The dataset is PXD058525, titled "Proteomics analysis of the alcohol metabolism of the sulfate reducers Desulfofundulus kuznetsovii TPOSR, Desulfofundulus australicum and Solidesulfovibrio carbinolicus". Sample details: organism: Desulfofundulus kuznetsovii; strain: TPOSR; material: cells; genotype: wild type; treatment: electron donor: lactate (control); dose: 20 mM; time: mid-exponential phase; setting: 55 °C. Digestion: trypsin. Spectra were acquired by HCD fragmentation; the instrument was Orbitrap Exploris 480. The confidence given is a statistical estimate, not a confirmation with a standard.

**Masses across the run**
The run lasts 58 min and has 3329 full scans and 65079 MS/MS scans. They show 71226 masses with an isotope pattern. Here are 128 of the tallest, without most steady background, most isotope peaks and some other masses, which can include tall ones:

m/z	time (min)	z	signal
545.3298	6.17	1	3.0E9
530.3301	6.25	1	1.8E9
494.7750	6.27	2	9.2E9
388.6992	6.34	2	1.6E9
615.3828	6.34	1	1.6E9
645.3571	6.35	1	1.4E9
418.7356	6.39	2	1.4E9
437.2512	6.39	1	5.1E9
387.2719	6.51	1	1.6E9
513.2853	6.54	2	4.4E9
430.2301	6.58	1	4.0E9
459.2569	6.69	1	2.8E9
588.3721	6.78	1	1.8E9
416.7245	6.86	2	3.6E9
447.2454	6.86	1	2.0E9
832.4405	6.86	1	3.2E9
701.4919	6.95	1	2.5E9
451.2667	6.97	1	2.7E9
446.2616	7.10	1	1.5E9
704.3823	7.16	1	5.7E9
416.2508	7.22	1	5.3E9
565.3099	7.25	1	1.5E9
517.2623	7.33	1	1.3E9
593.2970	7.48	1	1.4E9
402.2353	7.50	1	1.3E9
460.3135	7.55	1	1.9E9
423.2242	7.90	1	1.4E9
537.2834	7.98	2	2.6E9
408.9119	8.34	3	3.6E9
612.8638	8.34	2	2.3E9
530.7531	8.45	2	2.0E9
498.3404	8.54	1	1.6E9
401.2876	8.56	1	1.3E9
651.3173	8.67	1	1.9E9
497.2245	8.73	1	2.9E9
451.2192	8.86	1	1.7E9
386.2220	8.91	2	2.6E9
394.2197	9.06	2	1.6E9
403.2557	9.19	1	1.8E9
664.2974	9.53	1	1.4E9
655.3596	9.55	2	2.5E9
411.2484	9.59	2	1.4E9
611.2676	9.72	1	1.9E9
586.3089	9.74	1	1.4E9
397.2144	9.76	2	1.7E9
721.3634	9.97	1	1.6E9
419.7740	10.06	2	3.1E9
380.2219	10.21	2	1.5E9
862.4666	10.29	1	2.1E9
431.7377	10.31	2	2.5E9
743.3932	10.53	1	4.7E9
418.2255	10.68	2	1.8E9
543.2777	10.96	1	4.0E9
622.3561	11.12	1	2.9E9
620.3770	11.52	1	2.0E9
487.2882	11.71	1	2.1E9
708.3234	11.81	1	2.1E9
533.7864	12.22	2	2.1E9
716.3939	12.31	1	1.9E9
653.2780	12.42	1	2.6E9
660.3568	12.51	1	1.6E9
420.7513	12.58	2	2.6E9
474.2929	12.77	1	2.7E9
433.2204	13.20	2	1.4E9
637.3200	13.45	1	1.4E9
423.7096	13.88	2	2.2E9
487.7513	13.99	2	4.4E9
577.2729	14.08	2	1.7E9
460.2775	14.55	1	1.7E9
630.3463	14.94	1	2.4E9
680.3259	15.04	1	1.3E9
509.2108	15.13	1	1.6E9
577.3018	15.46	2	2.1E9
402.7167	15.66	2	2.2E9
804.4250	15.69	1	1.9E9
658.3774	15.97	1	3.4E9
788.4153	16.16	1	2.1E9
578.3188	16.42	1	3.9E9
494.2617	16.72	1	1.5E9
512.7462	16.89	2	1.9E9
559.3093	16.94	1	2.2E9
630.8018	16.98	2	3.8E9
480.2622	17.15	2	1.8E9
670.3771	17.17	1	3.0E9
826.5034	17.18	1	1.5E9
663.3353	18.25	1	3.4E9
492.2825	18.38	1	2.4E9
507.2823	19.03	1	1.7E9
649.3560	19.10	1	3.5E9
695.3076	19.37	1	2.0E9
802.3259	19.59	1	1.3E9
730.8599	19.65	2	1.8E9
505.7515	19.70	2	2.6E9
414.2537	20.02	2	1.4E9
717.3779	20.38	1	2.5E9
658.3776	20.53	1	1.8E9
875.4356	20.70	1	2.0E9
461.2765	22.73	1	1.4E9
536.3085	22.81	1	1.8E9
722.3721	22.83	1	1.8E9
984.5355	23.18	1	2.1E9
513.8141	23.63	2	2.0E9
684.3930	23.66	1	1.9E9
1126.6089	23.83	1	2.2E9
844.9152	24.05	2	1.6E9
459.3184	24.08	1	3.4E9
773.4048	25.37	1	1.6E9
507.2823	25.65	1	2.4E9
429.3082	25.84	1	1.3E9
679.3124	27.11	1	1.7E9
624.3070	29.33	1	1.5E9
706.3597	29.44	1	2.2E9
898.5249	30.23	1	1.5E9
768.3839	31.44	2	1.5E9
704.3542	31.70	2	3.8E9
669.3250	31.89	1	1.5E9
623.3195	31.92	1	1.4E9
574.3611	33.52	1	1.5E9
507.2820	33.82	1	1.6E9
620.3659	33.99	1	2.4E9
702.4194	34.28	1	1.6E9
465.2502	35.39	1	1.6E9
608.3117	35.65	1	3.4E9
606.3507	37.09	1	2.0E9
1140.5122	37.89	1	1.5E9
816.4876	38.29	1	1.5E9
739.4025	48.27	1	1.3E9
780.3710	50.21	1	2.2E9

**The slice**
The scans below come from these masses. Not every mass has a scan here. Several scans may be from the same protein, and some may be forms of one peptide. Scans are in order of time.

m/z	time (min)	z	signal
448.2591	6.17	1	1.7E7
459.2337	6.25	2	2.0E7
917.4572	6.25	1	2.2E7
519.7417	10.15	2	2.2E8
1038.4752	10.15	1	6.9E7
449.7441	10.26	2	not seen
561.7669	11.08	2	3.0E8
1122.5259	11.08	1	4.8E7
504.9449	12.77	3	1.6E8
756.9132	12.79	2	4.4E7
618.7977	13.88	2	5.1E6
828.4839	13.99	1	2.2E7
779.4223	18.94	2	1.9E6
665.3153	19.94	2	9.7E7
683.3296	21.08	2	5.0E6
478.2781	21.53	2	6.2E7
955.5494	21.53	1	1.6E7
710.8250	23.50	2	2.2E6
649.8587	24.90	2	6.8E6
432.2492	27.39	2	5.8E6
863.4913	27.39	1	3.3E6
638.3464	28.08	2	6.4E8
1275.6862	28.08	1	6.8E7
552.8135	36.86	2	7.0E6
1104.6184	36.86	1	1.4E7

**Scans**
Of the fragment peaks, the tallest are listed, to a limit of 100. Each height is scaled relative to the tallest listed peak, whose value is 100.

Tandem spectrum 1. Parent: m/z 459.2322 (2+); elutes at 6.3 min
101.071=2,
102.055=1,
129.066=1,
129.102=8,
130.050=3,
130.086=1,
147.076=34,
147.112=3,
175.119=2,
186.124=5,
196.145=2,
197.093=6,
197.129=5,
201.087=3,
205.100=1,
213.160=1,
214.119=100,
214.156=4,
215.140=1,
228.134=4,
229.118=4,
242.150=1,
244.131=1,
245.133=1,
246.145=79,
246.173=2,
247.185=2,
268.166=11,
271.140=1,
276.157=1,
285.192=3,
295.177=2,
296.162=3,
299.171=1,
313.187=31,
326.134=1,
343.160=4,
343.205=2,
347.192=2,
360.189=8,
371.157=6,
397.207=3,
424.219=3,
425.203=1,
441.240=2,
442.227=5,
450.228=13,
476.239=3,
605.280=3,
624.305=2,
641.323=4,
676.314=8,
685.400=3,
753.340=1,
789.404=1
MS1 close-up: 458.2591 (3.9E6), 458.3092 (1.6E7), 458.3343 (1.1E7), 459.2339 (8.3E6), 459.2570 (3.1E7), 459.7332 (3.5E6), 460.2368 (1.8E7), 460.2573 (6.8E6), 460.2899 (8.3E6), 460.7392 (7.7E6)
Match: QIAEEAEK
Assignment confidence: high, 99%
Protein: Formate--tetrahydrofolate ligase (fhs, A0A1M6DXT7, Desulfofundulus thermosubterraneus)
Ions assigned:
y1	147.112
y2	276.157
y3	347.192
y4	476.239
y5	605.280
y6	676.314
y7	789.404
b2	242.150
b3	313.187
b4	442.227
y1-H2O	129.102
y1-NH3	130.086
b3-H2O	295.177
b3-NH3	296.162
b4-H2O	424.219
b4-NH3	425.203
b6-H2O	624.305
b7-H2O	753.340
a1	101.071
a2	214.156
a3	285.192
precursor-H2O++	450.228
imm E	102.055

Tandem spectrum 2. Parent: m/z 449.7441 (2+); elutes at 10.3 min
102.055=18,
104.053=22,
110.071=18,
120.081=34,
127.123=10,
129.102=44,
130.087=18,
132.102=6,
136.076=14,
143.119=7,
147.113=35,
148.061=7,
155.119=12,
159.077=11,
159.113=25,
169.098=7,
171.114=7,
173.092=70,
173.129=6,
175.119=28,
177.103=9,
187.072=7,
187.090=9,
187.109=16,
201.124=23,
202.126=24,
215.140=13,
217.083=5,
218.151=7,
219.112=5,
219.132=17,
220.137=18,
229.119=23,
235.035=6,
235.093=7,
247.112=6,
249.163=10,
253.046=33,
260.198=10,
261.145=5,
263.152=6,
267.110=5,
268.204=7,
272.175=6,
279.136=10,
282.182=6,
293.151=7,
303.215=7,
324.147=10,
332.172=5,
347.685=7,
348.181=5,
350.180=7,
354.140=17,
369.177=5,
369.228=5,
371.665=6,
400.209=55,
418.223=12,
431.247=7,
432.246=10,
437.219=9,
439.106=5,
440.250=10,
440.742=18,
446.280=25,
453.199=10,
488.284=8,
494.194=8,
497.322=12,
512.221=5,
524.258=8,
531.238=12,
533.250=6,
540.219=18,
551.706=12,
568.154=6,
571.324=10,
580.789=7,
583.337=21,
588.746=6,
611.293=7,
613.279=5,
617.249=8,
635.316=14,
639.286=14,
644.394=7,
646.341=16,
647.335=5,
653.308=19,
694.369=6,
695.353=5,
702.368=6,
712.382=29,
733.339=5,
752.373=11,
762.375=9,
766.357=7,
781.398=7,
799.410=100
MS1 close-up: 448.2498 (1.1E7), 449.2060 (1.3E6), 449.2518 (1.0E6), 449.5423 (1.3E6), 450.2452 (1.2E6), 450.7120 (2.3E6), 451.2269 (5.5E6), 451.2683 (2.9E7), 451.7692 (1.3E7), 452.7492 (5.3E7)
Match: VSEHWLK
Assignment confidence: high, 99%
Protein: Formate--tetrahydrofolate ligase (fhs, A0A1M6DXT7, Desulfofundulus thermosubterraneus)
Ions assigned:
y1	147.113
y2	260.198
y3	446.280
y4	583.337
y5	712.382
y6	799.410
y6++	400.209
b2	187.109
b5	639.286
b6	752.373
y1-H2O	129.102
y1-NH3	130.087
y5-H2O	694.369
y5-NH3	695.353
y5-H2O++	347.685
y5-NH3++	348.181
y6-H2O	781.398
b2-H2O	169.098
a2	159.113
a5	611.293
precursor-H2O++	440.742
internal SEH	354.140
internal SEHW	540.219
imm E	102.055
imm H	110.071

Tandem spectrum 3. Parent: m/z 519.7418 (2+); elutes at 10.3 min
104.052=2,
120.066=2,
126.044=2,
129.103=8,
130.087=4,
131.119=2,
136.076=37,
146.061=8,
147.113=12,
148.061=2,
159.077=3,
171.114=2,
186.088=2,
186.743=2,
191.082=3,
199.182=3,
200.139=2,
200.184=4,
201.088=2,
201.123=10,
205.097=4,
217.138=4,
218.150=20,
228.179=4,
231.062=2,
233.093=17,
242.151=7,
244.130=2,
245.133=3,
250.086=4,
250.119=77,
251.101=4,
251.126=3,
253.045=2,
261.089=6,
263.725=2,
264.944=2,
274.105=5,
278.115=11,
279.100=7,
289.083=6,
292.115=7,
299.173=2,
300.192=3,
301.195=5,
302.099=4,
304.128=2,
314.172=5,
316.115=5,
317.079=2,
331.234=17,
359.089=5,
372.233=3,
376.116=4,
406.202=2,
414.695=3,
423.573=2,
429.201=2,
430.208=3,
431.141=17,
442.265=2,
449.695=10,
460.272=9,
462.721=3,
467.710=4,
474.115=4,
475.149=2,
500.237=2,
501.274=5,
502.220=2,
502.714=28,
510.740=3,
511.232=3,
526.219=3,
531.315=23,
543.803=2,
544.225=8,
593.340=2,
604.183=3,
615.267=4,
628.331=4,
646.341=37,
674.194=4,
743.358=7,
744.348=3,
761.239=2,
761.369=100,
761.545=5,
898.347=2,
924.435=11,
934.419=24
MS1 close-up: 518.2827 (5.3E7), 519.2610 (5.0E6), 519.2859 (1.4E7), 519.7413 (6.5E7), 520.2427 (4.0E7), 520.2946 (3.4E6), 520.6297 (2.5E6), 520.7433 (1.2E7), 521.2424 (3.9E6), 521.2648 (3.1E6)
Match: NYDDAELAK
Assignment confidence: high, 99%
Protein: Formate--tetrahydrofolate ligase (fhs, A0A1M6DXT7, Desulfofundulus thermosubterraneus)
Ions assigned:
y1	147.113
y2	218.150
y3	331.234
y4	460.272
y5	531.315
y6	646.341
y7	761.369
y8	924.435
y8++	462.721
b2	278.115
y1-H2O	129.103
y1-NH3	130.087
y2-H2O	200.139
y2-NH3	201.123
y4-H2O	442.265
y6-H2O	628.331
y7-H2O	743.358
y7-NH3	744.348
b2-NH3	261.089
b3-NH3	376.116
a2	250.119
precursor-H2O++	510.740
precursor-NH3++	511.232
internal AE	201.088
internal DD	231.062
internal YD-CO	251.101
internal YD	279.100
internal DDA	302.099
internal AEL	314.172
internal DAE	316.115
internal DAEL	429.201
internal DDAE	431.141
imm Y	136.076

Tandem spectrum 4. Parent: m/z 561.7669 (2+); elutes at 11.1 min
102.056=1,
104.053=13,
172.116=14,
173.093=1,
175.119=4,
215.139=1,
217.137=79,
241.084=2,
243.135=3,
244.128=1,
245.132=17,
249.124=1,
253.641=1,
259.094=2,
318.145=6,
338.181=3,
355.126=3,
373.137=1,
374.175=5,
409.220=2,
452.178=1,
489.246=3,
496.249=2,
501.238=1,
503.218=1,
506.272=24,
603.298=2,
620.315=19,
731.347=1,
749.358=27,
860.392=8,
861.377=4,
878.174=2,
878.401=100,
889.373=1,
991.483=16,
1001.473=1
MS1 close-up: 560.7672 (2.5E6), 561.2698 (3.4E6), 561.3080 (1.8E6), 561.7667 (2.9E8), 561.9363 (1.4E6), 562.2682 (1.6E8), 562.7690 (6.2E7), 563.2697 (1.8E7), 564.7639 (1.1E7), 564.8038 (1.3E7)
Match: MIEENPAYR
Assignment confidence: high, 99%
Protein: Formate--tetrahydrofolate ligase (fhs, A0A1M6DXT7, Desulfofundulus thermosubterraneus)
Ions assigned:
y1	175.119
y2	338.181
y3	409.220
y4	506.272
y4++	253.641
y5	620.315
y6	749.358
y7	878.401
y8	991.483
y8++	496.249
b2	245.132
b3	374.175
b4	503.218
y4-NH3	489.246
y6-H2O	731.347
y7-H2O	860.392
y7-NH3	861.377
a2	217.137
internal IE-CO	215.139
internal EE-H2O	241.084
internal IE	243.135
internal EE	259.094
internal EEN-H2O	355.126
internal EEN	373.137
imm E	102.056
imm M	104.053

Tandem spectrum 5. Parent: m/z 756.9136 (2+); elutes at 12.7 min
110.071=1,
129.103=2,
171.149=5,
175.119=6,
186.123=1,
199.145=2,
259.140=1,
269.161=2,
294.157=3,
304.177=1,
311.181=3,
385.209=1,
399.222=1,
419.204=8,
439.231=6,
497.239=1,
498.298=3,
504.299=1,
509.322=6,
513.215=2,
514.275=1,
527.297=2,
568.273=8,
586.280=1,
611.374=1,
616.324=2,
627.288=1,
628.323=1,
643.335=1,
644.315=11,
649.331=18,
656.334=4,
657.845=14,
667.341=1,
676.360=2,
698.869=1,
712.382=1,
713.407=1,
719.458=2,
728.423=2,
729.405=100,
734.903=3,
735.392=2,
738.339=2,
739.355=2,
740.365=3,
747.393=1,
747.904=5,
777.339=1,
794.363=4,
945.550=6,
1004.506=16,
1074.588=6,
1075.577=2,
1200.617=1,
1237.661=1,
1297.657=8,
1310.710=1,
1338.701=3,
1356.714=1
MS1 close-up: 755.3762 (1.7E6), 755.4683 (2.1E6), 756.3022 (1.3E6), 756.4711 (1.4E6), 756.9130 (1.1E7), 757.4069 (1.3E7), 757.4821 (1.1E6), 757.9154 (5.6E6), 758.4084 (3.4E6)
Match: VVPGRPIPEEYTR
Assignment confidence: high, 99%
Protein: Formate--tetrahydrofolate ligase (fhs, A0A1M6DXT7, Desulfofundulus thermosubterraneus)
Ions assigned:
y1	175.119
y3	439.231
y4	568.273
y6	794.363
y8	1004.506
y11++	657.845
b2	199.145
b5	509.322
b7	719.458
b9	945.550
b10	1074.588
b11	1237.661
b12	1338.701
y2-NH3	259.140
y6-NH3	777.339
y10-NH3	1200.617
y11-NH3	1297.657
y11-NH3++	649.331
y12-NH3++	698.869
a2	171.149
a12	1310.710
precursor-H2O++	747.904
internal PGR	311.181

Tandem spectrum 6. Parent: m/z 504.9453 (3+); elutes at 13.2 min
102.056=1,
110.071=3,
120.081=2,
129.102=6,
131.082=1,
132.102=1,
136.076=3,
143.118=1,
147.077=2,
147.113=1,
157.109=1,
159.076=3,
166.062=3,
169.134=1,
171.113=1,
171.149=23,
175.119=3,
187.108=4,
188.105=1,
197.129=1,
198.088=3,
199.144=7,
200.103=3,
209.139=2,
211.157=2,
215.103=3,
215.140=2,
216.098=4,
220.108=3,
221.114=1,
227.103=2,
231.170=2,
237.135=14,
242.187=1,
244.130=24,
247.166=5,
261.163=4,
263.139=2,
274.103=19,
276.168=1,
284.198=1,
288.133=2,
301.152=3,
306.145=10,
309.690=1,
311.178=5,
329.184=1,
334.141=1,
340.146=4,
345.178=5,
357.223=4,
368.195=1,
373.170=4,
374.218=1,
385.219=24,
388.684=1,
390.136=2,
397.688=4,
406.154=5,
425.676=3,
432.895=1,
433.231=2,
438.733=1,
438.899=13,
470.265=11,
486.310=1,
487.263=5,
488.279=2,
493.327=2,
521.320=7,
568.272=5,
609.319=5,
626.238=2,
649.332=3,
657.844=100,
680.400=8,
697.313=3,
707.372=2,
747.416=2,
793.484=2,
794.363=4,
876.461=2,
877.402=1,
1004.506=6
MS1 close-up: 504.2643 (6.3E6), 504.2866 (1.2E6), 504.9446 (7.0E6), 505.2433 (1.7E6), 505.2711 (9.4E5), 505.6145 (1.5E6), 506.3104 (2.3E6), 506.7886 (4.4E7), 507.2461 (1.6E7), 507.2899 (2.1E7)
The same neutral mass as scan 5, at another charge and at about the same time. Recurring here: scan 5's b2, y1, y4, y6, y8 and y11++.
Match: VVPGRPIPEEYTR
Assignment confidence: high, 99%
Protein: Formate--tetrahydrofolate ligase (fhs, A0A1M6DXT7, Desulfofundulus thermosubterraneus)
Ions assigned:
y1	175.119
y2	276.168
y4	568.272
y5	697.313
y6	794.363
y6++	397.688
y8	1004.506
y10++	609.319
y11++	657.844
y11+++	438.899
y12++	707.372
b2	199.144
y1-H2O	157.109
y6-H2O++	388.684
y11-NH3++	649.332
a2	171.149
internal PGRPI	521.320
imm E	102.056
imm Y	136.076

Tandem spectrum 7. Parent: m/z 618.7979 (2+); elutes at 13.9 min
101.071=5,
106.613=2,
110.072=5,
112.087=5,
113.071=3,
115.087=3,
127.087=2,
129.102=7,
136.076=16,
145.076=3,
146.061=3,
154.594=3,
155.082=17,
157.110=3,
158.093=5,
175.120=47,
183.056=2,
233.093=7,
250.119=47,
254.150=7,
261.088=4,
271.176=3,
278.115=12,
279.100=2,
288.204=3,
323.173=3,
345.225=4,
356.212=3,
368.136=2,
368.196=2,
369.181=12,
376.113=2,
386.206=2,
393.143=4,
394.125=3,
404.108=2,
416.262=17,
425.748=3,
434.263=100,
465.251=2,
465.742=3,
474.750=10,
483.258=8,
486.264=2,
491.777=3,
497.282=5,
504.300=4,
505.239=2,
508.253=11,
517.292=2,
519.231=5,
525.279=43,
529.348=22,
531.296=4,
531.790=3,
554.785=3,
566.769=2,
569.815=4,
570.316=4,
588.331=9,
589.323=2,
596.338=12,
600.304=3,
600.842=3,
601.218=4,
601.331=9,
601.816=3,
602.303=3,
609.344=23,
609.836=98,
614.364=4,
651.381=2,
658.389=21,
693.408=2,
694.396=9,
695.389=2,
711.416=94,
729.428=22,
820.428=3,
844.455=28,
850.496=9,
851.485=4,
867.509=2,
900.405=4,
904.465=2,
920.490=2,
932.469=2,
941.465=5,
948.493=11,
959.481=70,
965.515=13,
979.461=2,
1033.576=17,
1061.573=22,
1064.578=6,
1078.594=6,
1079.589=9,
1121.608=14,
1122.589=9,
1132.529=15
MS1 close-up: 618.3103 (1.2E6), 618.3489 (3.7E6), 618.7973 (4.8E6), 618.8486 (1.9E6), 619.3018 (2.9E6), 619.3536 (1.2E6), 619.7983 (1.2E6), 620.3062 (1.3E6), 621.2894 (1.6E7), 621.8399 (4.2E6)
Compared with scan 3, the neutral mass is about 198.11 Da heavier. Shared peaks include scan 3's b2. Moved by the same mass: that scan's y1 to 345.225 (y2 here), y2 to 416.262 (y3 here), y3 to 529.348 (y4 here), y4 to 658.389 (y5 here), y5 to 729.428 (y6 here).
Match: NYDDAELAK(+42.01)R
Assignment confidence: high, 99%
Protein: Formate--tetrahydrofolate ligase (fhs, A0A1M6DXT7, Desulfofundulus thermosubterraneus)
Ions assigned:
y1	175.120
y2	345.225
y3	416.262
y4	529.348
y5	658.389
y6	729.428
y7	844.455
y8	959.481
b2	278.115
b3	393.143
y1-H2O	157.110
y1-NH3	158.093
y6-H2O	711.416
y6-H2O++	356.212
y8-H2O	941.465
b2-NH3	261.088
b3-NH3	376.113
a2	250.119
internal YDD	394.125
imm R-NH3	112.087
imm Y	136.076

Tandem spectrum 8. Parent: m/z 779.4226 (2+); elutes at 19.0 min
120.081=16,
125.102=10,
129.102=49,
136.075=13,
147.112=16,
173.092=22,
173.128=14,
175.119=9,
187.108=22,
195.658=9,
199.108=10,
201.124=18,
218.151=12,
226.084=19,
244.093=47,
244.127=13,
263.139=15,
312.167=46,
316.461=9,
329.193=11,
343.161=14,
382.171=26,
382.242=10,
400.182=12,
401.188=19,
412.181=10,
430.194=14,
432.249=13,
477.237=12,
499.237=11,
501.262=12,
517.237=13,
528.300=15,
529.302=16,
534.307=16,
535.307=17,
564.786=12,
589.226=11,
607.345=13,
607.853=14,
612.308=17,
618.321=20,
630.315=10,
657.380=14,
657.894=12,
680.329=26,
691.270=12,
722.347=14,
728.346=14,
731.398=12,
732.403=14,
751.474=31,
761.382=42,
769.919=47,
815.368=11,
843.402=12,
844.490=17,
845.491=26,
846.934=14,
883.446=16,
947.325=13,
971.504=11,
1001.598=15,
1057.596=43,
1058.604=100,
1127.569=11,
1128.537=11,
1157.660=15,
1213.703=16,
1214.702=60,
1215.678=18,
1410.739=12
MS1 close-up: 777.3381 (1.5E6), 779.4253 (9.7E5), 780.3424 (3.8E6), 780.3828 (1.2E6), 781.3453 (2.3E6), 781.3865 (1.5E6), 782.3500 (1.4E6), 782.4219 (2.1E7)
Match: ENVGVGGVLLADREK via the M+2 peak
Assignment confidence: fairly high, 90%
Protein: Tautomerase (SAMN02745219_03118, A0A1M6LE45, Desulfofundulus thermosubterraneus)
Ions assigned:
y1	147.112
y3	432.249
y5	618.321
y6	731.398
y7	844.490
y10	1057.596
y10++	529.302
y12	1213.703
y12++	607.345
b2	244.093
b3	343.161
b4	400.182
y1-H2O	129.102
b2-H2O	226.084
b4-H2O	382.171
precursor-NH3++	769.919
y6 iso1	732.403
y7 iso1	845.491
y10 iso1	1058.604
y12 iso1	1214.702

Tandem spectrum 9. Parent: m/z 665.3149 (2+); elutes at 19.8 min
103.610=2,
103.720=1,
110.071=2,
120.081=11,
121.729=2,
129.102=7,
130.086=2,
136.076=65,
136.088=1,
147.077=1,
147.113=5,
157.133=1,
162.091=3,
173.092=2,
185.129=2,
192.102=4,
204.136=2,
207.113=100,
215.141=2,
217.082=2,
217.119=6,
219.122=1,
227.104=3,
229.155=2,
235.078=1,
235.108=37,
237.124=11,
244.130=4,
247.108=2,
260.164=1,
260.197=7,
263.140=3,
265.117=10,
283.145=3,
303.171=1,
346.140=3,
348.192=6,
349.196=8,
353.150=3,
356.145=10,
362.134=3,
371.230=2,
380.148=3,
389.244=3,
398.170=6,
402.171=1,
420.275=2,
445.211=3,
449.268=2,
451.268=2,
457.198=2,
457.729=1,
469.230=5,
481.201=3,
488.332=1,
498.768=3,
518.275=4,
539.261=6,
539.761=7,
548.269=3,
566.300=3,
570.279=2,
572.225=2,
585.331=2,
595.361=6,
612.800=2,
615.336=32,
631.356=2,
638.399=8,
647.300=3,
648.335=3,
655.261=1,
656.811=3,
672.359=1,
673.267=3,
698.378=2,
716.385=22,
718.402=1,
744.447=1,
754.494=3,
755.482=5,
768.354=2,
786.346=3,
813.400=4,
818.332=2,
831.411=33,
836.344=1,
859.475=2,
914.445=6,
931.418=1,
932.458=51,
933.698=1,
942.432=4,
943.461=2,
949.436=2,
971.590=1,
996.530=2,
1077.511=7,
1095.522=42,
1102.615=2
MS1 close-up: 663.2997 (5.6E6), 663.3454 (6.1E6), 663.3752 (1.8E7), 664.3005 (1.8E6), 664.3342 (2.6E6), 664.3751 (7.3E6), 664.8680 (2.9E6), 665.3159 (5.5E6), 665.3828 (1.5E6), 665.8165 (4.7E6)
Match: SFYTDTPEEIK
Assignment confidence: high, 99%
Protein: Formate--tetrahydrofolate ligase (fhs, A0A1M6DXT7, Desulfofundulus thermosubterraneus)
Ions assigned:
y1	147.113
y2	260.197
y3	389.244
y5	615.336
y6	716.385
y7	831.411
y8	932.458
y9	1095.522
y9++	548.269
b2	235.108
b3	398.170
y1-H2O	129.102
y1-NH3	130.086
y3-H2O	371.230
y6-H2O	698.378
y7-H2O	813.400
y8-H2O	914.445
y8-H2O++	457.729
y9-H2O	1077.511
y9-H2O++	539.261
y10-H2O++	612.800
a2	207.113
internal TD	217.082
internal PE	227.104
internal YT-CO	237.124
internal YT-H2O	247.108
internal YT	265.117
internal PEE	356.145
internal YTD-H2O	362.134
internal YTD	380.148
internal PEEI	469.230
imm F	120.081
imm Y	136.076
y9-H2O++ iso1	539.761

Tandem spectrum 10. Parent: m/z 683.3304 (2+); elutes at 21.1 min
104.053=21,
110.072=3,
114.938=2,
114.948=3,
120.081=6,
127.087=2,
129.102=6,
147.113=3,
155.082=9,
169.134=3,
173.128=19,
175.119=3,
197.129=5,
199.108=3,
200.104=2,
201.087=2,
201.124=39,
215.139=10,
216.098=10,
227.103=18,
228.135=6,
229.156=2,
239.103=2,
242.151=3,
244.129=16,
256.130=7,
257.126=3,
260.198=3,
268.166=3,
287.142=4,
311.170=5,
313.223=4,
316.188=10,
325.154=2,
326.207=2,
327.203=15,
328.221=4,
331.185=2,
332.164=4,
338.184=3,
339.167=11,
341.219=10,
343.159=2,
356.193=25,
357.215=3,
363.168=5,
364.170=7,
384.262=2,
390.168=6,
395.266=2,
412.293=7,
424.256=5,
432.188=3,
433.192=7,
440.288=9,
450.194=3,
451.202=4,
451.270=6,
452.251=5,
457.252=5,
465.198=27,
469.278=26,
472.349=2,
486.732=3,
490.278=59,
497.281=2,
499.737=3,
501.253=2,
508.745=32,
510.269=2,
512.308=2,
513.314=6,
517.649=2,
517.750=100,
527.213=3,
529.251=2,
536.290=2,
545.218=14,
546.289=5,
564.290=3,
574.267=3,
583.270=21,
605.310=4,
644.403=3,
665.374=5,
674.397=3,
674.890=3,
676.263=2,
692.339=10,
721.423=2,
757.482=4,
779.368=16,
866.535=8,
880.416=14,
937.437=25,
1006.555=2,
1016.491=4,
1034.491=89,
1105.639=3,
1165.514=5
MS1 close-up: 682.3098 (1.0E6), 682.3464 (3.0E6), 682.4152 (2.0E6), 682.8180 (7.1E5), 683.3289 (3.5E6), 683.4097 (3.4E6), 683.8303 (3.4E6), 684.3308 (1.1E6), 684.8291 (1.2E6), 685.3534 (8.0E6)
Match: SLMPGTSSDPAFR
Assignment confidence: high, 99%
Protein: Formate--tetrahydrofolate ligase (fhs, A0A1M6DXT7, Desulfofundulus thermosubterraneus)
Ions assigned:
y1	175.119
y4	490.278
y5	605.310
y6	692.339
y7	779.368
y8	880.416
y9	937.437
y10	1034.491
y10++	517.750
y11++	583.270
b2	201.124
b3	332.164
y10-H2O++	508.745
y11-H2O++	574.267
a2	173.128
internal PG-CO	127.087
internal PG	155.082
internal PGT	256.130
internal PGTS	343.159
internal PGTSSD	545.218
imm M	104.053
imm F	120.081

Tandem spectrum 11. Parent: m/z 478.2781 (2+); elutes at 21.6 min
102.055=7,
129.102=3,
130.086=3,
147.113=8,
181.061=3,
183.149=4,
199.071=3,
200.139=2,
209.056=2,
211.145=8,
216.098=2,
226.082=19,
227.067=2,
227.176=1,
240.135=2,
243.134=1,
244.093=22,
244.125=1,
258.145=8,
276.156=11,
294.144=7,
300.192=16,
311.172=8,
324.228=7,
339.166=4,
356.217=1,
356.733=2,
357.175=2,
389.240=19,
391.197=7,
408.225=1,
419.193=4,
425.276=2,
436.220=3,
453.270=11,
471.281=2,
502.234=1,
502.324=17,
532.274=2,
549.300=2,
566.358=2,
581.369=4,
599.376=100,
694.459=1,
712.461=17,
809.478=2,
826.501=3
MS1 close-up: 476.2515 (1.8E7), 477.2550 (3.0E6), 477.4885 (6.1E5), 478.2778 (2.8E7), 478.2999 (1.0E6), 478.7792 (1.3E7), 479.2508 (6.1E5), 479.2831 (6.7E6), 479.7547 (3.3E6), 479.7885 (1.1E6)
Match: ENLPLLEK
Assignment confidence: high, 99%
Protein: Formate--tetrahydrofolate ligase (fhs, A0A1M6DXT7, Desulfofundulus thermosubterraneus)
Ions assigned:
y1	147.113
y2	276.156
y3	389.240
y4	502.324
y5	599.376
y5++	300.192
y6	712.461
y6++	356.733
y7	826.501
b2	244.093
b3	357.175
y1-H2O	129.102
y1-NH3	130.086
y2-H2O	258.145
y5-H2O	581.369
y7-NH3	809.478
b2-H2O	226.082
b2-NH3	227.067
b3-H2O	339.166
b4-H2O	436.220
b5-H2O	549.300
a1	102.055
a2	216.098
internal LP-CO	183.149
internal LP	211.145
internal LL	227.176
internal LE	243.134
internal LPL	324.228
internal LLE	356.217
internal PLLE	453.270

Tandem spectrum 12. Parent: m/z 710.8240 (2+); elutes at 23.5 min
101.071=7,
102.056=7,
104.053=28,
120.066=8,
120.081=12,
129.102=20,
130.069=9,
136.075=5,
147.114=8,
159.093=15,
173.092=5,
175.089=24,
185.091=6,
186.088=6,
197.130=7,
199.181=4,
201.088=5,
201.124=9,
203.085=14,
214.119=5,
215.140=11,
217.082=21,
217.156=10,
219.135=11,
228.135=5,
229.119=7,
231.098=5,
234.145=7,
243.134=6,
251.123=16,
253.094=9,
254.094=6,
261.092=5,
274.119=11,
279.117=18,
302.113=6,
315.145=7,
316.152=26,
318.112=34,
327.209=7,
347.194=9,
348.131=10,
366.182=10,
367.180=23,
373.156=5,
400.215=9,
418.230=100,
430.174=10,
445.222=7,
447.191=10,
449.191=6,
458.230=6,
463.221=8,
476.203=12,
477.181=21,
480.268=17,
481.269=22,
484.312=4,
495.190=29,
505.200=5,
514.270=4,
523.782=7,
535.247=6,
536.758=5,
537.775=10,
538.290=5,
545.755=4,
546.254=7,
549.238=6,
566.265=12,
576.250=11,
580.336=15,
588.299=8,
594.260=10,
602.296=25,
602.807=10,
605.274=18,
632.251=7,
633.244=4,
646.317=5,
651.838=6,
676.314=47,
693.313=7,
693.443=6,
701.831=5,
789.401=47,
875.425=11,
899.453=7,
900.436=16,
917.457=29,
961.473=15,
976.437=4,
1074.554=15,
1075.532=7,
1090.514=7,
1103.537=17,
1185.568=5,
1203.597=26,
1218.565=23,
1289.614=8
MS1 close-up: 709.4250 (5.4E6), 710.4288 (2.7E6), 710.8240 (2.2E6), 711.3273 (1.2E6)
Compared with scan 1, the neutral mass is about 503.18 Da heavier. Shared peaks include scan 1's y1, y3, y5, y6 and y7.
Match: MADWQIAEEAEK
Assignment confidence: high, 99%
Protein: Formate--tetrahydrofolate ligase (fhs, A0A1M6DXT7, Desulfofundulus thermosubterraneus)
Ions assigned:
y1	147.114
y3	347.194
y5	605.274
y6	676.314
y7	789.401
y8	917.457
y9	1103.537
y10	1218.565
y11	1289.614
b2	203.085
b3	318.112
b5	632.251
y1-H2O	129.102
y4-H2O	458.230
y8-H2O	899.453
y8-NH3	900.436
a2	175.089
internal DWQ	430.174
imm Q	101.071
imm E	102.056
imm M	104.053
imm W	159.093

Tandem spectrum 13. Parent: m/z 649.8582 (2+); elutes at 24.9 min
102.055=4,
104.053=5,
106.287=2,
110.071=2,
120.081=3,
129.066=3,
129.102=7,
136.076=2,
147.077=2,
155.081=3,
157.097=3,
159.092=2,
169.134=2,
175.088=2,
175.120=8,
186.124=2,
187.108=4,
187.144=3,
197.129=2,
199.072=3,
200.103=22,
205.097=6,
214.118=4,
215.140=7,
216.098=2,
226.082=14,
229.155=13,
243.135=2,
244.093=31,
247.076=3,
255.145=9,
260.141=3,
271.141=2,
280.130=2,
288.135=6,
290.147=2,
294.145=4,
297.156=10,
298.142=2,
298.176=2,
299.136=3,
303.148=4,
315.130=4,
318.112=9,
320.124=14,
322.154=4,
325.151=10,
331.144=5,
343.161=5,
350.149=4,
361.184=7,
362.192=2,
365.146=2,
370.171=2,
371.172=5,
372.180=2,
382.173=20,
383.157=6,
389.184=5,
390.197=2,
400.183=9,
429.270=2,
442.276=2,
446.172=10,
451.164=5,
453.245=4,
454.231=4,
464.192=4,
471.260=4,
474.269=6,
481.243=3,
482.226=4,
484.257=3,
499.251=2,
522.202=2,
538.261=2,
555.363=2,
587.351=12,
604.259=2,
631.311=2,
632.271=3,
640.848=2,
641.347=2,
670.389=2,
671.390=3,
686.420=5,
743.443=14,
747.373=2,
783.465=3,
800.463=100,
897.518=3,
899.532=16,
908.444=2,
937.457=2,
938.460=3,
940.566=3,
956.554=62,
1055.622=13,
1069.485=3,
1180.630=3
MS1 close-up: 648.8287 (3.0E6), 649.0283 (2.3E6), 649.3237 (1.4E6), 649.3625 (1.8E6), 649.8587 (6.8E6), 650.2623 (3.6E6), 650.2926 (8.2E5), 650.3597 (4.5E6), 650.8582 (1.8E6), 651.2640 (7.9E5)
Match: ENVGVGGVLLADR
Assignment confidence: high, 99%
Protein: Tautomerase (SAMN02745219_03118, A0A1M6LE45, Desulfofundulus thermosubterraneus)
Ions assigned:
y1	175.120
y2	290.147
y3	361.184
y4	474.269
y5	587.351
y6	686.420
y7	743.443
y8	800.463
y9	899.532
y10	956.554
y11	1055.622
b2	244.093
b3	343.161
b4	400.183
b5	499.251
b2-H2O	226.082
b3-H2O	325.151
b4-H2O	382.173
b4-NH3	383.157
b5-H2O	481.243
b5-NH3	482.226
b6-H2O	538.261
a1	102.055
a2	216.098
a5	471.260
precursor-H2O++	640.848
precursor-NH3++	641.347
internal VG-CO	129.102
internal VG	157.097
internal NV-CO	186.124
internal NV	214.118
internal NVG	271.141

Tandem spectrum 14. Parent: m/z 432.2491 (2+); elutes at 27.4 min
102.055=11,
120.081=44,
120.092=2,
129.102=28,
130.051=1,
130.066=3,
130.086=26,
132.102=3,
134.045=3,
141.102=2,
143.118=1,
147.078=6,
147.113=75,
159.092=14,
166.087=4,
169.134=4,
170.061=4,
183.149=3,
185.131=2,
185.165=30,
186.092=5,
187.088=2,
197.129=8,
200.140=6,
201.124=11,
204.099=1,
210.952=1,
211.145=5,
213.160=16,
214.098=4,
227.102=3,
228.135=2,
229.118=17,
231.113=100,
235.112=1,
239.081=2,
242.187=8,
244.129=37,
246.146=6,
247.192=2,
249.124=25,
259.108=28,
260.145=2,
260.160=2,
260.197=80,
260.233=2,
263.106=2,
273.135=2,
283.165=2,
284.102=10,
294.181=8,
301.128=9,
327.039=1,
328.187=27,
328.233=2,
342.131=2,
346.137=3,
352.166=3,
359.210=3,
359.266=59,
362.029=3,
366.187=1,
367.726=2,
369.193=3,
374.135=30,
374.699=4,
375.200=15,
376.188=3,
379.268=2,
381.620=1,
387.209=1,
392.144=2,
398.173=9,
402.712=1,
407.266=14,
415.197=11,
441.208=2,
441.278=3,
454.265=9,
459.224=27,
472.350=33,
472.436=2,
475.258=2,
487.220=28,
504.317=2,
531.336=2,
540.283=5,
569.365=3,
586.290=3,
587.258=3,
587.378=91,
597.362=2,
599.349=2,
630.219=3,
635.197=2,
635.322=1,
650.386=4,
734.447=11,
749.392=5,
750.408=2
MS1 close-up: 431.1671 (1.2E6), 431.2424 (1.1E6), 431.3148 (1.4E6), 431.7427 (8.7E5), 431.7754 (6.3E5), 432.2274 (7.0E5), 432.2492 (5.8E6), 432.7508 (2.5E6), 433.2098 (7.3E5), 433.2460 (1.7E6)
Match: EFDLVIK
Assignment confidence: high, 98%
Protein: Transposase (putative) YhgA-like domain-containing protein (SAMN02745218_02615, A0A1M5CRP4, Desulfofundulus australicus)
Ions assigned:
y1	147.113
y2	260.197
y3	359.266
y4	472.350
y5	587.378
y6	734.447
y6++	367.726
b3	392.144
y1-H2O	129.102
y1-NH3	130.086
y2-H2O	242.187
y5-H2O	569.365
y6-NH3++	359.210
b2-H2O	259.108
b3-H2O	374.135
b4-H2O	487.220
b5-H2O	586.290
a1	102.055
a2	249.124
internal LV-CO	185.165
internal DL-CO	201.124
internal LV	213.160
internal DL	229.118
internal DLV	328.187
internal FDL	376.188
internal FDLV	475.258
imm F	120.081

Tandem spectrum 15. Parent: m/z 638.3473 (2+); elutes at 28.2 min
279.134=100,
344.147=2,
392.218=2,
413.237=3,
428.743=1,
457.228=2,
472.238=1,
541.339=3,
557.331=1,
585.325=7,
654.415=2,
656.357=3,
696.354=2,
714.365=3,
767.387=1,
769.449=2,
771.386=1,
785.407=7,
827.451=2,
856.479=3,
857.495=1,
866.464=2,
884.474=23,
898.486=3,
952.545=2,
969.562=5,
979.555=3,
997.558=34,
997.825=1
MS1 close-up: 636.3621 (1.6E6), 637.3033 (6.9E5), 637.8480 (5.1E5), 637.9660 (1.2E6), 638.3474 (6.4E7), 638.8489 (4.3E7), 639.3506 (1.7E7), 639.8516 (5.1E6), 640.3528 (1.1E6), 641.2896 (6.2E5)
Match: LGLEKDEVIPY
Assignment confidence: high, 99%
Protein: a variant or close relative of Formate--tetrahydrofolate ligase (fhs, A0A1M6DXT7, Desulfofundulus thermosubterraneus)
Ions assigned:
y2	279.134
y3	392.218
b4	413.237
b5	541.339
b6	656.357
b7	785.407
b8	884.474
b9	997.558
b7-H2O	767.387
b8-H2O	866.464
b9-H2O	979.555
a8	856.479
a9	969.562
internal DEV	344.147
internal DEVI	457.228
internal KDEV	472.238

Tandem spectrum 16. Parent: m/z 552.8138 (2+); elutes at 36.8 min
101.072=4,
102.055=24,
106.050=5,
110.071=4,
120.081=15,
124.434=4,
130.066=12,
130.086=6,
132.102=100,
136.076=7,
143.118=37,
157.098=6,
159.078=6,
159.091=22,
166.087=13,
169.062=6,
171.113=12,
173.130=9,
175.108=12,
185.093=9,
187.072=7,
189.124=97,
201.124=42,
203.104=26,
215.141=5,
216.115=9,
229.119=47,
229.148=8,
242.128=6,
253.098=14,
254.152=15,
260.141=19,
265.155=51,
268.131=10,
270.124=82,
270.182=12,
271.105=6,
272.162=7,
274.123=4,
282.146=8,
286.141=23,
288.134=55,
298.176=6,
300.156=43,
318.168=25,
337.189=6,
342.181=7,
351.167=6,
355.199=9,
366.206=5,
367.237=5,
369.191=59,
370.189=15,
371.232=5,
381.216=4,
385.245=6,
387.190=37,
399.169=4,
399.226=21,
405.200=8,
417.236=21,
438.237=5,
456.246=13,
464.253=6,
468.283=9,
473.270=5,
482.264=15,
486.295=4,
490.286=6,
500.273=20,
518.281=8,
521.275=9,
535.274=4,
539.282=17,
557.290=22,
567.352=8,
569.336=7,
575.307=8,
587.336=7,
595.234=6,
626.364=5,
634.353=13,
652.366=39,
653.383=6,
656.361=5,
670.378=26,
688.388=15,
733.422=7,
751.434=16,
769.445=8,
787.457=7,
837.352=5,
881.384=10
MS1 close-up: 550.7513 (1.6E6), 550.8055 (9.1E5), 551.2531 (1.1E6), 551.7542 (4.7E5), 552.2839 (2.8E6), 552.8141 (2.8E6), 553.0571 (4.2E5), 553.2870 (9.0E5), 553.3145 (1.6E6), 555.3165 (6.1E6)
Match: TTTTIGLVEGL
Assignment confidence: high, 99%
Protein: Formate--tetrahydrofolate ligase (fhs, A0A1M6DXT7, Desulfofundulus thermosubterraneus)
Ions assigned:
y1	132.102
y2	189.124
y3	318.168
y4	417.236
y6	587.336
b2	203.104
b4	405.200
b5	518.281
b6	575.307
b7	688.388
b8	787.457
y2-H2O	171.113
y3-H2O	300.156
y4-H2O	399.226
y6-H2O	569.336
b2-H2O	185.093
b3-H2O	286.141
b4-H2O	387.190
b5-H2O	500.273
b6-H2O	557.290
b7-H2O	670.378
b8-H2O	769.445
a2	175.108
a5	490.286
internal TIG-H2O	254.152
internal GLV	270.182
internal TIG	272.162
internal TIGL	385.245
imm E	102.055

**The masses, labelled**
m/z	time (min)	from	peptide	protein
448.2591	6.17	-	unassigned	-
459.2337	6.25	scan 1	QIAEEAEK	fhs
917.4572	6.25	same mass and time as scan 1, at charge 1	QIAEEAEK	fhs
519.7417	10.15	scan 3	NYDDAELAK	fhs
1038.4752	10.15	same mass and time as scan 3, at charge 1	NYDDAELAK	fhs
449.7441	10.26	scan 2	VSEHWLK	fhs
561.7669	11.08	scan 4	MIEENPAYR	fhs
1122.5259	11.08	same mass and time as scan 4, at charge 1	MIEENPAYR	fhs
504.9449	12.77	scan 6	VVPGRPIPEEYTR	fhs
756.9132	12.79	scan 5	VVPGRPIPEEYTR	fhs
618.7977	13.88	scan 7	NYDDAELAK(+42.01)R	fhs
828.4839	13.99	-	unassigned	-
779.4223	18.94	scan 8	ENVGVGGVLLADREK via the M+2 peak	Tautomerase (A0A1M6LE45)
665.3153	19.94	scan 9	SFYTDTPEEIK	fhs
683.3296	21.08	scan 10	SLMPGTSSDPAFR	fhs
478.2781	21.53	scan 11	ENLPLLEK	fhs
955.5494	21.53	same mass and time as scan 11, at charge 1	ENLPLLEK	fhs
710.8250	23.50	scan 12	MADWQIAEEAEK	fhs
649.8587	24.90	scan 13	ENVGVGGVLLADR	Tautomerase (A0A1M6LE45)
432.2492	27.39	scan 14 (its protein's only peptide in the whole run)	EFDLVIK	Transposase (putative) YhgA-like domain-containing protein (A0A1M5CRP4) (rests on one peptide)
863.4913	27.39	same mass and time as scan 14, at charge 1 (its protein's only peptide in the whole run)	EFDLVIK	Transposase (putative) YhgA-like domain-containing protein (A0A1M5CRP4) (rests on one peptide)
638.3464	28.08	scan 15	LGLEKDEVIPY	a variant or close relative of fhs
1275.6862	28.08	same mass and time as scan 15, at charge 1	LGLEKDEVIPY	a variant or close relative of fhs
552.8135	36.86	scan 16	TTTTIGLVEGL	fhs
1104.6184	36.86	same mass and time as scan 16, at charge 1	TTTTIGLVEGL	fhs

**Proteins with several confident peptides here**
- Scans 1, 2, 3, 4, 5, 6, 7, 9, 10, 11, 12, 15 and 16: 12 peptides of Formate--tetrahydrofolate ligase (fhs, A0A1M6DXT7, Desulfofundulus thermosubterraneus) or of its close relatives.
- Scans 8 and 13: 2 peptides of Tautomerase (SAMN02745219_03118, A0A1M6LE45, Desulfofundulus thermosubterraneus). These scans cover residues 48-62 of its 62 residues.